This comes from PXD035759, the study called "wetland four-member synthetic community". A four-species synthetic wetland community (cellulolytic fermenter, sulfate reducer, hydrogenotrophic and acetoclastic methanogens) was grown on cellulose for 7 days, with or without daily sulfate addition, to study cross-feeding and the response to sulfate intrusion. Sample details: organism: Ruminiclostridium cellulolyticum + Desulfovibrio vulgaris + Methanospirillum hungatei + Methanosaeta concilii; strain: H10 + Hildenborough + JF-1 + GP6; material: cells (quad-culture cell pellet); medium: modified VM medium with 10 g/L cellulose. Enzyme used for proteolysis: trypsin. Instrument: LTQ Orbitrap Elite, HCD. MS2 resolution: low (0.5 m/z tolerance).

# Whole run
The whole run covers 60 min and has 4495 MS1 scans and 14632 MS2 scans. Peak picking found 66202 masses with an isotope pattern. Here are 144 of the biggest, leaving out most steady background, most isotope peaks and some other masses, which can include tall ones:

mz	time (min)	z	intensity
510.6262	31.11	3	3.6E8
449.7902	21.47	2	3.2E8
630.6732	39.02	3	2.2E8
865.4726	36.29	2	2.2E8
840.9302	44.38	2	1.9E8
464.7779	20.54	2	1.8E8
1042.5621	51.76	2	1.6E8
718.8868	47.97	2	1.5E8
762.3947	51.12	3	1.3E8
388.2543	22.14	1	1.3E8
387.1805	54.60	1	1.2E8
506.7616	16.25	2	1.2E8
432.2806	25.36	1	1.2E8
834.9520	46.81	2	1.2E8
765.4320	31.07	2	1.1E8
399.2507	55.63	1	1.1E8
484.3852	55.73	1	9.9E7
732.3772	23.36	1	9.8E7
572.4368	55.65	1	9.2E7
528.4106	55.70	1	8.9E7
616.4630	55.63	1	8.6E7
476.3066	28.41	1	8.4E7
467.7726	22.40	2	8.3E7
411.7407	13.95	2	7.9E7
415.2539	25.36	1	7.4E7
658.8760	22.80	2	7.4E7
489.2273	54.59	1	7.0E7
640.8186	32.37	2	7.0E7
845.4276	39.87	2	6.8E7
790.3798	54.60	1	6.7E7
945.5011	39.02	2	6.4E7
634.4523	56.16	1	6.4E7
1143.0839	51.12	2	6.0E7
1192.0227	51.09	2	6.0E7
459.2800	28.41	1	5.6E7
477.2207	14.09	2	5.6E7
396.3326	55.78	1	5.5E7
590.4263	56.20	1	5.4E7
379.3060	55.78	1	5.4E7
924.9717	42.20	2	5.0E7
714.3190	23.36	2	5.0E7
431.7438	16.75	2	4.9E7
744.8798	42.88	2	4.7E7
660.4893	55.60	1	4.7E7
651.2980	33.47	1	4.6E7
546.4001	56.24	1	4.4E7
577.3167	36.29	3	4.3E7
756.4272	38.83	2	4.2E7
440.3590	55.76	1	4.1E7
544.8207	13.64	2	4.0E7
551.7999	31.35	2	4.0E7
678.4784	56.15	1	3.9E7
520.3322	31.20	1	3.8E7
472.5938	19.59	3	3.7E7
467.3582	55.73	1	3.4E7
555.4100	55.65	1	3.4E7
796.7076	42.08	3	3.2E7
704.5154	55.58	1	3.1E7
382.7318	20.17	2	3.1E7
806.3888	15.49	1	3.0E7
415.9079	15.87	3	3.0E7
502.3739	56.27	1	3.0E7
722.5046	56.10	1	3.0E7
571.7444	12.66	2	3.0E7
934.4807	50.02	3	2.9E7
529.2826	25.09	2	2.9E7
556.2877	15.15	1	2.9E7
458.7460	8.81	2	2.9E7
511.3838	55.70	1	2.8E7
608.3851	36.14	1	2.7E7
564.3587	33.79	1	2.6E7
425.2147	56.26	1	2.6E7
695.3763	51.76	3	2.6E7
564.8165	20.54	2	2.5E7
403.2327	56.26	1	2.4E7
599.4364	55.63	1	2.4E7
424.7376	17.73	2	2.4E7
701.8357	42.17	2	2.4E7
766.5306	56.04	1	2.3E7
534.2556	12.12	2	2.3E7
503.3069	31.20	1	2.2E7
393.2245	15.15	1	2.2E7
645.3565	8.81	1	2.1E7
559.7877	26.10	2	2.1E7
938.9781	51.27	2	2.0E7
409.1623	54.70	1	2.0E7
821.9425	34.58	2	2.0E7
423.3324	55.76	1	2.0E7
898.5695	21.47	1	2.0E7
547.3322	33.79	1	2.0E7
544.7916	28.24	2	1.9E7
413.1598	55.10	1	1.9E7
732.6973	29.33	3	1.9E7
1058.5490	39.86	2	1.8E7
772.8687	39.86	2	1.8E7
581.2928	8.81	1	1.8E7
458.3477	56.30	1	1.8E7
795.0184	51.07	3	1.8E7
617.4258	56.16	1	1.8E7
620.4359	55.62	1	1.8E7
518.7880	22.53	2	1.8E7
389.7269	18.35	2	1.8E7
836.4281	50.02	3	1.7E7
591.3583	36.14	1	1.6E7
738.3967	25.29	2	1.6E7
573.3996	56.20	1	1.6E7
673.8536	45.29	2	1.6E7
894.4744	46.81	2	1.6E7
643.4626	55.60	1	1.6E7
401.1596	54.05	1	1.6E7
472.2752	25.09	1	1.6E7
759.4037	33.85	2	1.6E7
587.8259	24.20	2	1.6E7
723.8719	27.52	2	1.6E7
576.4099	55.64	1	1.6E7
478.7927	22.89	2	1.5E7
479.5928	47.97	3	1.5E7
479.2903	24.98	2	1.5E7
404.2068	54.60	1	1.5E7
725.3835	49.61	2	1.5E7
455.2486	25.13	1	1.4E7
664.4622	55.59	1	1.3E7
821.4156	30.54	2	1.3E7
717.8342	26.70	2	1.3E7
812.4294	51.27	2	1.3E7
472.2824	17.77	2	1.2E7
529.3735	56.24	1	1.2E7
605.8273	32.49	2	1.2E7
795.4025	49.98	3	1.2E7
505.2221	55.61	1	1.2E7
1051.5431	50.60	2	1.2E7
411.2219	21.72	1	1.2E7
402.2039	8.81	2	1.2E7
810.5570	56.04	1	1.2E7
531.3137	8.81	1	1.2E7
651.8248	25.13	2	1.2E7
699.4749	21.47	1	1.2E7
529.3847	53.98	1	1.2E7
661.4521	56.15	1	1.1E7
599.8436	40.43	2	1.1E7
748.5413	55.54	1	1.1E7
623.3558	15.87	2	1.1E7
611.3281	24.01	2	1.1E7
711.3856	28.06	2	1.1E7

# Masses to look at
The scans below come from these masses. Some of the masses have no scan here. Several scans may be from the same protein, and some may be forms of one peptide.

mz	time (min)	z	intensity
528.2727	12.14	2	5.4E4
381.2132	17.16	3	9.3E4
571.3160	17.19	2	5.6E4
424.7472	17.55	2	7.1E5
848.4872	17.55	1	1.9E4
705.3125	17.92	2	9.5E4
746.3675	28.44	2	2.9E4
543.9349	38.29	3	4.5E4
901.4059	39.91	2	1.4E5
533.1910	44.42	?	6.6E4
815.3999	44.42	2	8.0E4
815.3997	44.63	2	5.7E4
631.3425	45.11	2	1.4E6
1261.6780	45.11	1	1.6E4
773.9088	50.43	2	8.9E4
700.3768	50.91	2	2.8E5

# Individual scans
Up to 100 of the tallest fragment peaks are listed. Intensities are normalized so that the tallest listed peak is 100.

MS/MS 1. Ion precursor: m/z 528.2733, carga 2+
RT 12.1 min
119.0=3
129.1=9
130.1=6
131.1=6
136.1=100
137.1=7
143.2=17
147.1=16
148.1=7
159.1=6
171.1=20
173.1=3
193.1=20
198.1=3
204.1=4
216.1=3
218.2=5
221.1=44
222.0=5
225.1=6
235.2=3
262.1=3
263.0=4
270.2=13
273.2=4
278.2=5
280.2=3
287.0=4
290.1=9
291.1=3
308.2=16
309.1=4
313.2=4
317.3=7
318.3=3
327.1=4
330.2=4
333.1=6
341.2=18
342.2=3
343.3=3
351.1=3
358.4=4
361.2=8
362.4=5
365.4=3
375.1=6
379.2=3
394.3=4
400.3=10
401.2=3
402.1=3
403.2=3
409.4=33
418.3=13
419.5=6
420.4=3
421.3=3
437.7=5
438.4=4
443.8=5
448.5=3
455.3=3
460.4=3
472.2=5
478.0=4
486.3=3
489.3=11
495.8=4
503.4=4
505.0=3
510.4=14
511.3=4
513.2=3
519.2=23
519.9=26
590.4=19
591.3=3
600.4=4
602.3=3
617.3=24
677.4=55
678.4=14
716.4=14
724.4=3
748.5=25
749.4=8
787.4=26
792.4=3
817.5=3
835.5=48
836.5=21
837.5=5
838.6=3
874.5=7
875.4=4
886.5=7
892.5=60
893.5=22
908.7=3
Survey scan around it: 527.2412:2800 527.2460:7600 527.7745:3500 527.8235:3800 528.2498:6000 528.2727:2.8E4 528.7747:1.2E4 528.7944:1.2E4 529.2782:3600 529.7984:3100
Peptide call: YGSASTATGIK
Confidence in the match: 0.99
Protein: cellulase (Ccel_0429, B8I5Z5)
Peaks accounted for: [(147.1, "y1"), (317.3, "y3"), (418.3, "y4"), (489.3, "y5"), (590.4, "y6"), (677.4, "y7"), (748.5, "y8"), (835.5, "y9"), (892.5, "y10"), (221.1, "b2"), (308.2, "b3"), (379.2, "b4"), (129.1, "y1-H2O"), (400.3, "y4-H2O"), (817.5, "y9-H2O"), (409.4, "y9-H2O 2+"), (290.1, "b3-H2O"), (361.2, "b4-H2O"), (193.1, "a2"), (280.2, "a3"), (519.2, "prec-H2O 2+"), (591.3, "y6 13C"), (678.4, "y7 13C"), (749.4, "y8 13C"), (836.5, "y9 13C"), (893.5, "y10 13C")]

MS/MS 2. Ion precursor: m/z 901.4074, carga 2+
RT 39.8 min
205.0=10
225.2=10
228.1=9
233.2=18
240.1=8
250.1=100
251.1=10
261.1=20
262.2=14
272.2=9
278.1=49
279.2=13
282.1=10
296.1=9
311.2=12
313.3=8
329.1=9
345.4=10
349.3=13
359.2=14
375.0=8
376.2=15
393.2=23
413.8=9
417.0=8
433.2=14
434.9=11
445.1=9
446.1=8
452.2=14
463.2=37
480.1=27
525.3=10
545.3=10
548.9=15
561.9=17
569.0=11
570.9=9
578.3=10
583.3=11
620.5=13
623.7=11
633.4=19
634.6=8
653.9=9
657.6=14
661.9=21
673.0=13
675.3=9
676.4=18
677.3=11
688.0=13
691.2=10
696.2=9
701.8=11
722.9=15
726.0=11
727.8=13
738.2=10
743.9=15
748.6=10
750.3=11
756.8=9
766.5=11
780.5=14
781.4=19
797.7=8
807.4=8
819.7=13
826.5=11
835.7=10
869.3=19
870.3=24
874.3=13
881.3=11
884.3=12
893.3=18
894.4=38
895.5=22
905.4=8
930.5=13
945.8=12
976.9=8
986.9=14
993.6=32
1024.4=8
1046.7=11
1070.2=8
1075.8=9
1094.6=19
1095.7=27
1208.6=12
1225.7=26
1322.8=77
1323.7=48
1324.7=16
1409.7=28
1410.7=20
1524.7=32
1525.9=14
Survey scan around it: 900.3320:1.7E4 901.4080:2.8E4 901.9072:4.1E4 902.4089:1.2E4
Peptide call: NYDSPMTVNFGINSDK
Confidence in the match: 0.99
Protein: cellulase (Ccel_0429, B8I5Z5)
Peaks accounted for: [(349.3, "y3"), (463.2, "y4"), (633.4, "y6"), (780.5, "y7"), (894.4, "y8"), (993.6, "y9"), (1094.6, "y10"), (1225.7, "y11"), (1322.8, "y12"), (661.9, "y12 2+"), (1409.7, "y13"), (1524.7, "y14"), (278.1, "b2"), (393.2, "b3"), (480.1, "b4"), (261.1, "b2-NH3"), (375.0, "b3-H2O"), (376.2, "b3-NH3"), (691.2, "b6-NH3"), (250.1, "a2"), (452.2, "a4"), (781.4, "a7"), (1208.6, "b11-H2O or y11-NH3"), (634.6, "y6 13C"), (895.5, "y8 13C"), (1323.7, "y12 13C"), (1410.7, "y13 13C"), (1525.9, "y14 13C")]

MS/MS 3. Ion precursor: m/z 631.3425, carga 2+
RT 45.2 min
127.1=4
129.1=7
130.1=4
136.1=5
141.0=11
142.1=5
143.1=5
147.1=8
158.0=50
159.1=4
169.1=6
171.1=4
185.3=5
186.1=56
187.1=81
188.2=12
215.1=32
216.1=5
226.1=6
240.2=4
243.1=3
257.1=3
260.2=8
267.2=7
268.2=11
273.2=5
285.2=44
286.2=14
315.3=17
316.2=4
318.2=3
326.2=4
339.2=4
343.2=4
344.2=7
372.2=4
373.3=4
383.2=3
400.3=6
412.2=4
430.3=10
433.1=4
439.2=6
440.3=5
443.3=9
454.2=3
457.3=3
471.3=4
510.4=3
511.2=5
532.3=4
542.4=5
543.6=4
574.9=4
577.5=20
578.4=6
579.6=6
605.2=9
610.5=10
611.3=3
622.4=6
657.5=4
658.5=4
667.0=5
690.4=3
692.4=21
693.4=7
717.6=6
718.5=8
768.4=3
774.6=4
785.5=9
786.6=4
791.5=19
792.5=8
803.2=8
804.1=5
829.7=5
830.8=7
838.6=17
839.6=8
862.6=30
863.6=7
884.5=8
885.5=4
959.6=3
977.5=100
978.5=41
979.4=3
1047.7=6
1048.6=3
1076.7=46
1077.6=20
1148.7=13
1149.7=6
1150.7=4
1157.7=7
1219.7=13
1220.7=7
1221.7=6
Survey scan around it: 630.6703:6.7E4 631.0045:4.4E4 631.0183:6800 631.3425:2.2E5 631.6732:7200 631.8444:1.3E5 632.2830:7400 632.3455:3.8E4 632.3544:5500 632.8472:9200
Peptide call: NAVDAVDFGILK
Confidence in the match: 0.99
Protein: cellulase (Ccel_0429, B8I5Z5)
Peaks accounted for: [(147.1, "y1"), (260.2, "y2"), (373.3, "y3"), (430.3, "y4"), (577.5, "y5"), (692.4, "y6"), (791.5, "y7"), (862.6, "y8"), (977.5, "y9"), (1076.7, "y10"), (186.1, "b2"), (285.2, "b3"), (400.3, "b4"), (471.3, "b5"), (129.1, "y1-H2O"), (959.6, "y9-H2O"), (169.1, "b2-NH3"), (267.2, "b3-H2O"), (268.2, "b3-NH3"), (383.2, "b4-NH3"), (454.2, "b5-NH3"), (158.0, "a2"), (257.1, "a3"), (372.2, "a4"), (443.3, "a5"), (542.4, "a6"), (578.4, "y5 13C"), (693.4, "y6 13C"), (792.5, "y7 13C"), (863.6, "y8 13C"), (978.5, "y9 13C"), (1077.6, "y10 13C")]

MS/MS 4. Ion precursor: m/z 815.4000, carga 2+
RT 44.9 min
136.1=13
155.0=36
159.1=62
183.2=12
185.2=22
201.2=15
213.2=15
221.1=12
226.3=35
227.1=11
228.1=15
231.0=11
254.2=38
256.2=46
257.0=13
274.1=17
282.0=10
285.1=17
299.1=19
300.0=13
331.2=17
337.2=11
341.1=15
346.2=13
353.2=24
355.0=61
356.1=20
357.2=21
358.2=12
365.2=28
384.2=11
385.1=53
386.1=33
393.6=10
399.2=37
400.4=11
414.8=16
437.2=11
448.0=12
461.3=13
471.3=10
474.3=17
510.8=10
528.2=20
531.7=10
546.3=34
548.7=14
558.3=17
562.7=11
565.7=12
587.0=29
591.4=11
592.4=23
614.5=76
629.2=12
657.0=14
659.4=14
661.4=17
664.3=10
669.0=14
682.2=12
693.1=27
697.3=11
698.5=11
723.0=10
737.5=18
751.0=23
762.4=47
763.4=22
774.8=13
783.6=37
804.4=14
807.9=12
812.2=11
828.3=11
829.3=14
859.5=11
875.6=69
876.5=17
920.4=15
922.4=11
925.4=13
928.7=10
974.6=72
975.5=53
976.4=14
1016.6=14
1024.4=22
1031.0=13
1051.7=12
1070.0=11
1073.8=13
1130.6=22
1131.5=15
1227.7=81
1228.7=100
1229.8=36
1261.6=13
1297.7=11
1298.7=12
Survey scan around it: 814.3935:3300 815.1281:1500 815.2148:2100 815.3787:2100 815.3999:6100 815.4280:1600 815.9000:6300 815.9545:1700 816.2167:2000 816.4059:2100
Peptide call: WSEPGVVITDFHDK
Confidence in the match: 0.99
Protein: cellulase (Ccel_0429, B8I5Z5)
Peaks accounted for: [(399.2, "y3"), (546.3, "y4"), (661.4, "y5"), (762.4, "y6"), (875.6, "y7"), (974.6, "y8"), (1130.6, "y10"), (1227.7, "y11"), (614.5, "y11 2+"), (274.1, "b2"), (256.2, "b2-H2O"), (385.1, "b3-H2O"), (737.5, "b7-H2O"), (400.4, "y3 13C"), (763.4, "y6 13C"), (876.5, "y7 13C"), (975.5, "y8 13C"), (1131.5, "y10 13C")]

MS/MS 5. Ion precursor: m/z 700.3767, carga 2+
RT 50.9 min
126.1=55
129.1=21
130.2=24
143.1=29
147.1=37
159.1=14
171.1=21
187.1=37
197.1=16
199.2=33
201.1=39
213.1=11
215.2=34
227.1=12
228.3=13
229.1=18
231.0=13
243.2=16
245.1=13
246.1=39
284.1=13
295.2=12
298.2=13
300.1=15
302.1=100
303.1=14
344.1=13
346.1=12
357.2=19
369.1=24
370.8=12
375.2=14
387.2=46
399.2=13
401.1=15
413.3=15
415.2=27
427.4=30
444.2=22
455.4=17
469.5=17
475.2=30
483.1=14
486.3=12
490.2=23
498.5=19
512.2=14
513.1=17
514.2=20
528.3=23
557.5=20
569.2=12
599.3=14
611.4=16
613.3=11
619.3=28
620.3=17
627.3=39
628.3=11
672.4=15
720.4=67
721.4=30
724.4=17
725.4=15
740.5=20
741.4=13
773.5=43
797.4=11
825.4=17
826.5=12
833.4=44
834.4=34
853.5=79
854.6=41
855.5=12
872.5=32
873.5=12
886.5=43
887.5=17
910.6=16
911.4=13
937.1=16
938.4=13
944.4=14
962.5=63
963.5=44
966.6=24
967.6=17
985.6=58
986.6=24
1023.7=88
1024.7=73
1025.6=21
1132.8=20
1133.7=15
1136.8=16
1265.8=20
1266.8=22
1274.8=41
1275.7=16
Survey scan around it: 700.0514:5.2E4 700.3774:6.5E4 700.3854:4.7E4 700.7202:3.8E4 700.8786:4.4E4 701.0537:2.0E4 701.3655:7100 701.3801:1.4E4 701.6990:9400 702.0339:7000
Peptide call: unidentified

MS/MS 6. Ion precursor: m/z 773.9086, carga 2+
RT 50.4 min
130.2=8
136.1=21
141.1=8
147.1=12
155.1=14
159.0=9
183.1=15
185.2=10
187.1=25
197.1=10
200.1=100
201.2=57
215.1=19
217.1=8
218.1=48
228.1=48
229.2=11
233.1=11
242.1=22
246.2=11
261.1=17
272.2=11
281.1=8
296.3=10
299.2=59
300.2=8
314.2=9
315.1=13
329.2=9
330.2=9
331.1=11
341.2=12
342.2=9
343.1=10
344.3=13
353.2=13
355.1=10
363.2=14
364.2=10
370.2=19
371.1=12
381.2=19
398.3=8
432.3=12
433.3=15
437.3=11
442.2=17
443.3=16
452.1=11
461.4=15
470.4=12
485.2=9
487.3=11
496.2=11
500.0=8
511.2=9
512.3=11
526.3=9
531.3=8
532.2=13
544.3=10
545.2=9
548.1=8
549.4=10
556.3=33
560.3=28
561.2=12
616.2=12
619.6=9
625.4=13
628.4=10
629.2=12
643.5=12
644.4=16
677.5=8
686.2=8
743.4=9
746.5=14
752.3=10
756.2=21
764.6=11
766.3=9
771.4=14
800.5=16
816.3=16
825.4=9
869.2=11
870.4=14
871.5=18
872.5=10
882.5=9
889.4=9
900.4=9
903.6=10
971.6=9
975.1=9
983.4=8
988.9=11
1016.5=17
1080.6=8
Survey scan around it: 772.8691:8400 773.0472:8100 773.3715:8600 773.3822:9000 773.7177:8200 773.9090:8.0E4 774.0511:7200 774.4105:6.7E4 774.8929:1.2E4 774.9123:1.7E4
Peptide call: NLAAGEPYSLVTLQA
Confidence in the match: 0.99
Protein: cellulase (Ccel_0429, B8I5Z5)
Peaks accounted for: [(218.1, "y2"), (331.1, "y3"), (432.3, "y4"), (531.3, "y5"), (644.4, "y6"), (228.1, "b2"), (299.2, "b3"), (370.2, "b4"), (556.3, "b6"), (816.3, "b8"), (1016.5, "b10"), (314.2, "y3-NH3"), (281.1, "b3-H2O"), (353.2, "b4-NH3"), (200.1, "a2"), (136.1, "imm Y")]

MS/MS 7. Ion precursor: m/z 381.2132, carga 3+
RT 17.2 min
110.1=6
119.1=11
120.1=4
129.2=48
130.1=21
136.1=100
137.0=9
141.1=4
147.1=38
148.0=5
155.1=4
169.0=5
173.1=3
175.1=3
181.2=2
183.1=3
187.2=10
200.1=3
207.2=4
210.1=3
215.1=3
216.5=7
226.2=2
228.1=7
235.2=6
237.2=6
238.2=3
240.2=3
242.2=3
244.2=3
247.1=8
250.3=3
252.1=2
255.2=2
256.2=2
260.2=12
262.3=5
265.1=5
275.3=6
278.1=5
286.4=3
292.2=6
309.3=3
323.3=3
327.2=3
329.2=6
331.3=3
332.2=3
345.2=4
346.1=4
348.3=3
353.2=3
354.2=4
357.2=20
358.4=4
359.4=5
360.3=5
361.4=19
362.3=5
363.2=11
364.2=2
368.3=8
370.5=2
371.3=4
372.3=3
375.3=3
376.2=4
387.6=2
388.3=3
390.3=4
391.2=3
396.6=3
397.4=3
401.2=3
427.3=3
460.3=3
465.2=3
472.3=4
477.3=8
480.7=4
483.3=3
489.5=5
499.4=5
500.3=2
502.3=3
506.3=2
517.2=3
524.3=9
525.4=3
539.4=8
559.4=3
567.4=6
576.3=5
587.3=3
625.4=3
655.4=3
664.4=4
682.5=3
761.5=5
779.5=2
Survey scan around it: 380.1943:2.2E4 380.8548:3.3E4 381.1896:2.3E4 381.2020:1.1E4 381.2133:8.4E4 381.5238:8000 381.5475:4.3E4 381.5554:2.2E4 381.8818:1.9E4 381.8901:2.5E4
Peptide call: YKAPGTYTIK
Confidence in the match: 0.99
Protein: cellulase (Ccel_0429, B8I5Z5)
Peaks accounted for: [(147.1, "y1"), (260.2, "y2"), (361.4, "y3"), (524.3, "y4"), (625.4, "y5"), (682.5, "y6"), (779.5, "y7"), (292.2, "b2"), (363.2, "b3"), (460.3, "b4"), (129.2, "y1-H2O"), (136.1, "imm Y"), (362.3, "y3 13C"), (364.2, "b3 13C"), (525.4, "y4 13C")]

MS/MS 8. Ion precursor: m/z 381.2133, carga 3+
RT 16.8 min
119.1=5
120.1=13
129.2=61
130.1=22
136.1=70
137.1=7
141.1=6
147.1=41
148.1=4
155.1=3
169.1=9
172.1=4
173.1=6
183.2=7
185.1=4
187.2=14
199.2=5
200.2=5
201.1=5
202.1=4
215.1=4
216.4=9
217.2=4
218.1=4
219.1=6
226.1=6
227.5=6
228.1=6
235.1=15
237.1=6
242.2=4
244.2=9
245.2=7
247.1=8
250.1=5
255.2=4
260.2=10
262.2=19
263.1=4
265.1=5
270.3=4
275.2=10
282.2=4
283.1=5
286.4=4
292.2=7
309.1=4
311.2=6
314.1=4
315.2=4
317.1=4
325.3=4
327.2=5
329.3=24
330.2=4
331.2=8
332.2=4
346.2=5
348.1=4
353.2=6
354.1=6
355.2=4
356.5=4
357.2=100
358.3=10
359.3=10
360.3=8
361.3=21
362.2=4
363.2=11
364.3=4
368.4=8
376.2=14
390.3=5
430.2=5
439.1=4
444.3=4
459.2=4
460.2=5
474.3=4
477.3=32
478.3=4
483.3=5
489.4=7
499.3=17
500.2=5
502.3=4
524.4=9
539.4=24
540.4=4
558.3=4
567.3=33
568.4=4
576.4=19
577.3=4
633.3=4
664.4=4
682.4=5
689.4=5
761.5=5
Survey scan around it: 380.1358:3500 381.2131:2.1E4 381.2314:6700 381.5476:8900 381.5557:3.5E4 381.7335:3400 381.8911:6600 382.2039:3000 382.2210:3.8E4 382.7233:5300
The same precursor as scan 7 and at about the same time. Recurring here: scan 7's b2, b3, y1, y2, y3, y4 and y6.
Peptide call: YKAPGTYTIK
Confidence in the match: 0.99
Protein: cellulase (Ccel_0429, B8I5Z5)
Peaks accounted for: [(147.1, "y1"), (260.2, "y2"), (361.3, "y3"), (524.4, "y4"), (682.4, "y6"), (292.2, "b2"), (363.2, "b3"), (129.2, "y1-H2O"), (275.2, "b2-NH3"), (499.3, "b5-H2O"), (136.1, "imm Y"), (362.2, "y3 13C"), (364.3, "b3 13C"), (500.2, "b5-H2O 13C")]

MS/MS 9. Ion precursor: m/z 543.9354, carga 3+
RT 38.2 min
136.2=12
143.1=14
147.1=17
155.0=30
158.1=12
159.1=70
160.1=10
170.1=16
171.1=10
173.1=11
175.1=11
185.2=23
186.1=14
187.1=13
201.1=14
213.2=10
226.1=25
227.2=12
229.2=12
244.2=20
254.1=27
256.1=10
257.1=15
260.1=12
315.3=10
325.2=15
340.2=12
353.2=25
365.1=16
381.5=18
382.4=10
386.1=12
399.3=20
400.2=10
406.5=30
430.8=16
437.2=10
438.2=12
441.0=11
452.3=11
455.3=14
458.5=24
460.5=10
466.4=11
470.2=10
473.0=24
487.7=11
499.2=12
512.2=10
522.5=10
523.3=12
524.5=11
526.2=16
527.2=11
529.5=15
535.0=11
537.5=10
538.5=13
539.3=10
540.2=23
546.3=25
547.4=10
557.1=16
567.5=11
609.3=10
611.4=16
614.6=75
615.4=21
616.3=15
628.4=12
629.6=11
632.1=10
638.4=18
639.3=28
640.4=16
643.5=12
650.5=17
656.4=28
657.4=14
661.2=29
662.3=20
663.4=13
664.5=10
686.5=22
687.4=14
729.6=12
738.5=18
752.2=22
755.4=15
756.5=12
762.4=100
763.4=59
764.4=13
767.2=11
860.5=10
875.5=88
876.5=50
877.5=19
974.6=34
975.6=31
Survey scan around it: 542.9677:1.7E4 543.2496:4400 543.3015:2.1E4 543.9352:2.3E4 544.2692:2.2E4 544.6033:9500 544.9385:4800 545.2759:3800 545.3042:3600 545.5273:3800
Same neutral mass as scan 4, in a different charge state, but 7 min earlier. Shared peaks include that scan's y3, y4, y6, y7, y8 and y11 2+.
Peptide call: WSEPGVVITDFHDK
Confidence in the match: 0.99
Protein: cellulase (Ccel_0429, B8I5Z5)
Peaks accounted for: [(147.1, "y1"), (399.3, "y3"), (546.3, "y4"), (762.4, "y6"), (875.5, "y7"), (974.6, "y8"), (537.5, "y9 2+"), (614.6, "y11 2+"), (656.4, "b6"), (755.4, "b7"), (244.2, "y2-H2O"), (638.4, "b6-H2O"), (159.1, "imm W"), (547.4, "y4 13C"), (657.4, "b6 13C"), (763.4, "y6 13C"), (876.5, "y7 13C")]

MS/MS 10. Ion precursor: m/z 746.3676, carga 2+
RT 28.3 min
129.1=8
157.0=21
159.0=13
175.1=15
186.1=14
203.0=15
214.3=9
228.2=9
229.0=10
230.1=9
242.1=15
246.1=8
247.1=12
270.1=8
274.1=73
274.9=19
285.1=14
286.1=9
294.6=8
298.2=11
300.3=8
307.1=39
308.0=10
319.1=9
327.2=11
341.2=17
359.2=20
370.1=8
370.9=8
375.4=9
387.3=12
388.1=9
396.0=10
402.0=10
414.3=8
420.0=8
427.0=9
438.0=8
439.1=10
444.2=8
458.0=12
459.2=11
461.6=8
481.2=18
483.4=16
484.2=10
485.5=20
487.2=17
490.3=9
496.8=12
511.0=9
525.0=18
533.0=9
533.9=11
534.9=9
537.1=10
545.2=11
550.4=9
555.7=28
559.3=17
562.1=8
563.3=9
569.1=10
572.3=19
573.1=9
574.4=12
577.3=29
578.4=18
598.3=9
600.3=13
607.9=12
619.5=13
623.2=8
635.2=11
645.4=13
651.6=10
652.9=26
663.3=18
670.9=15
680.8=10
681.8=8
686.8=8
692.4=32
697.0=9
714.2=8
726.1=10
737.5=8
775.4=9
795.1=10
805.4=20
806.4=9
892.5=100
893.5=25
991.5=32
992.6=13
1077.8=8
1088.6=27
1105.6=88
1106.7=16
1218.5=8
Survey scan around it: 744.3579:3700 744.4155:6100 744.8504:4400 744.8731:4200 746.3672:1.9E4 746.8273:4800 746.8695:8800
Peptide call: SDAINVSIDTTAER
Confidence in the match: 0.99
Protein: cellulase (Ccel_0429, B8I5Z5)
Peaks accounted for: [(577.3, "y5"), (692.4, "y6"), (805.4, "y7"), (892.5, "y8"), (991.5, "y9"), (1105.6, "y10"), (1218.5, "y11"), (645.4, "y12 2+"), (203.0, "b2"), (274.1, "b3"), (387.3, "b4"), (600.3, "b6"), (559.3, "y5-H2O"), (1088.6, "y10-NH3"), (246.1, "a3"), (359.2, "a4"), (572.3, "a6"), (175.1, "a2 or y1"), (737.5, "prec-H2O 2+"), (806.4, "y7 13C"), (893.5, "y8 13C"), (992.6, "y9 13C"), (1106.7, "y10 13C")]

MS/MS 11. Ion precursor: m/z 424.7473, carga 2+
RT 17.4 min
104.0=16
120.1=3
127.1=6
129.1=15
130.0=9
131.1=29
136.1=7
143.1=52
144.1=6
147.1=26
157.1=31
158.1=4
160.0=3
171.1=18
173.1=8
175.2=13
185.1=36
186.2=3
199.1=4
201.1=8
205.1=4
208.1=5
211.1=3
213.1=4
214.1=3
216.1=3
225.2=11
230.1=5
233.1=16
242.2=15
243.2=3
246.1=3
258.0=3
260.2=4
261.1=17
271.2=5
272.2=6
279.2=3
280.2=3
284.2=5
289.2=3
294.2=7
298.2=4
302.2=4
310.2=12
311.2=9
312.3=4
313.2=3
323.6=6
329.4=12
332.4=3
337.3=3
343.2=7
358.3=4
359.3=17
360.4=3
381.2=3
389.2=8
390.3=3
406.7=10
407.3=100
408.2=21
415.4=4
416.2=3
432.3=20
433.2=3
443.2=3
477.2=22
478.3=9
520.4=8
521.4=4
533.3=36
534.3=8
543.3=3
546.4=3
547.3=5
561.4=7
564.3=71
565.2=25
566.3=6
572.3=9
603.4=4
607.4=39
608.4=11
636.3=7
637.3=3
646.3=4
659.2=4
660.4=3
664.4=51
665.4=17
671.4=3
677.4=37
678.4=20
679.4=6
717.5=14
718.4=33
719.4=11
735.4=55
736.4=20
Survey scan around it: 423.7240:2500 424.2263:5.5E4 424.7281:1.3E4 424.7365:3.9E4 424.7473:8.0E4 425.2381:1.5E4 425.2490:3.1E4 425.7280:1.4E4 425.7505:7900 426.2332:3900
Peptide call: IQSLPYK
Confidence in the match: 0.99
Protein: cellulase (Ccel_0429, B8I5Z5)
Peaks accounted for: [(147.1, "y1"), (310.2, "y2"), (407.3, "y3"), (520.4, "y4"), (607.4, "y5"), (735.4, "y6"), (242.2, "b2"), (329.4, "b3"), (129.1, "y1-H2O"), (717.5, "y6-H2O"), (225.2, "b2-NH3"), (136.1, "imm Y"), (408.2, "y3 13C"), (608.4, "y5 13C"), (736.4, "y6 13C")]

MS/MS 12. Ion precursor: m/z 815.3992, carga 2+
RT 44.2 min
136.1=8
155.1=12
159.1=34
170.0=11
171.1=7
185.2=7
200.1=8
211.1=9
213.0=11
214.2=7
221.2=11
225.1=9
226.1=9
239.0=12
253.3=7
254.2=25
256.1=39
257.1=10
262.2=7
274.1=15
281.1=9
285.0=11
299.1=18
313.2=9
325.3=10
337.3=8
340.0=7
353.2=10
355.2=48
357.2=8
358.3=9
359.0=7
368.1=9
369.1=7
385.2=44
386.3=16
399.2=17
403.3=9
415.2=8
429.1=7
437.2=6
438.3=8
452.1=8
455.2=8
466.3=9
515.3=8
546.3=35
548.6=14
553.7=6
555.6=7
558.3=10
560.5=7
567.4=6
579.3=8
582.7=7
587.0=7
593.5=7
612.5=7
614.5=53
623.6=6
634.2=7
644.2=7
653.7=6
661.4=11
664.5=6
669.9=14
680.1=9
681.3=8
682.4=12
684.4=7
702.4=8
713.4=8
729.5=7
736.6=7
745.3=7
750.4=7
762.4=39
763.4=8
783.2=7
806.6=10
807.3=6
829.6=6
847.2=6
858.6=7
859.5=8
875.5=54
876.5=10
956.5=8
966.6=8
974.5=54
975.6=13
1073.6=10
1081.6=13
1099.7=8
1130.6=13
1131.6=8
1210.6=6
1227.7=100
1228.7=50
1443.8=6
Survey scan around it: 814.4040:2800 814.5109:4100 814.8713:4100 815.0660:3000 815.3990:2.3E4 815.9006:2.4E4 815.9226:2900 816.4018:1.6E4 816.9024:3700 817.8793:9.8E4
Same neutral mass as scan 9, in a different charge state, but 6 min later. Recurring here: scan 9's y3, y4, y6, y7, y8 and y11 2+.
Peptide call: WSEPGVVITDFHDK
Confidence in the match: 0.99
Protein: cellulase (Ccel_0429, B8I5Z5)
Peaks accounted for: [(262.2, "y2"), (399.2, "y3"), (546.3, "y4"), (661.4, "y5"), (762.4, "y6"), (875.5, "y7"), (438.3, "y7 2+"), (974.5, "y8"), (1073.6, "y9"), (1130.6, "y10"), (1227.7, "y11"), (614.5, "y11 2+"), (1443.8, "y13"), (274.1, "b2"), (403.3, "b3"), (644.2, "y5-NH3"), (745.3, "y6-NH3"), (1210.6, "y11-NH3"), (256.1, "b2-H2O"), (385.2, "b3-H2O"), (806.6, "prec-H2O 2+"), (386.3, "b3-H2O 13C"), (763.4, "y6 13C"), (876.5, "y7 13C"), (975.6, "y8 13C"), (1131.6, "y10 13C"), (1228.7, "y11 13C")]

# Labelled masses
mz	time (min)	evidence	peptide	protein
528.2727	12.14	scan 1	YGSASTATGIK	cellulase (B8I5Z5)
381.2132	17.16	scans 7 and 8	YKAPGTYTIK	cellulase (B8I5Z5)
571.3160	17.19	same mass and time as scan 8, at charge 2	YKAPGTYTIK	cellulase (B8I5Z5)
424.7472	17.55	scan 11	IQSLPYK	cellulase (B8I5Z5)
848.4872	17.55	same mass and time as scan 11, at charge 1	IQSLPYK	cellulase (B8I5Z5)
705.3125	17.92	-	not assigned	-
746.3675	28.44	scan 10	SDAINVSIDTTAER	cellulase (B8I5Z5)
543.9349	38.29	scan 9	WSEPGVVITDFHDK	cellulase (B8I5Z5)
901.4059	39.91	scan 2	NYDSPMTVNFGINSDK	cellulase (B8I5Z5)
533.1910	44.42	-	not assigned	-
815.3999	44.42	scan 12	WSEPGVVITDFHDK	cellulase (B8I5Z5)
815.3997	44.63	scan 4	WSEPGVVITDFHDK	cellulase (B8I5Z5)
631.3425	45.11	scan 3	NAVDAVDFGILK	cellulase (B8I5Z5)
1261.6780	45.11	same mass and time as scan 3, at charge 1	NAVDAVDFGILK	cellulase (B8I5Z5)
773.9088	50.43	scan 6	NLAAGEPYSLVTLQA	cellulase (B8I5Z5)
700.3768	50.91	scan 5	not assigned	-

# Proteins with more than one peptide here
- Scans 1, 2, 3, 4, 6, 7, 8, 9, 10, 11 and 12: 8 peptides of cellulase (Ccel_0429, B8I5Z5). These scans cover residues 35-48, 112-140, 198-208, 481-496, 588-599, 606-612 and 673-682 of its 861 residues.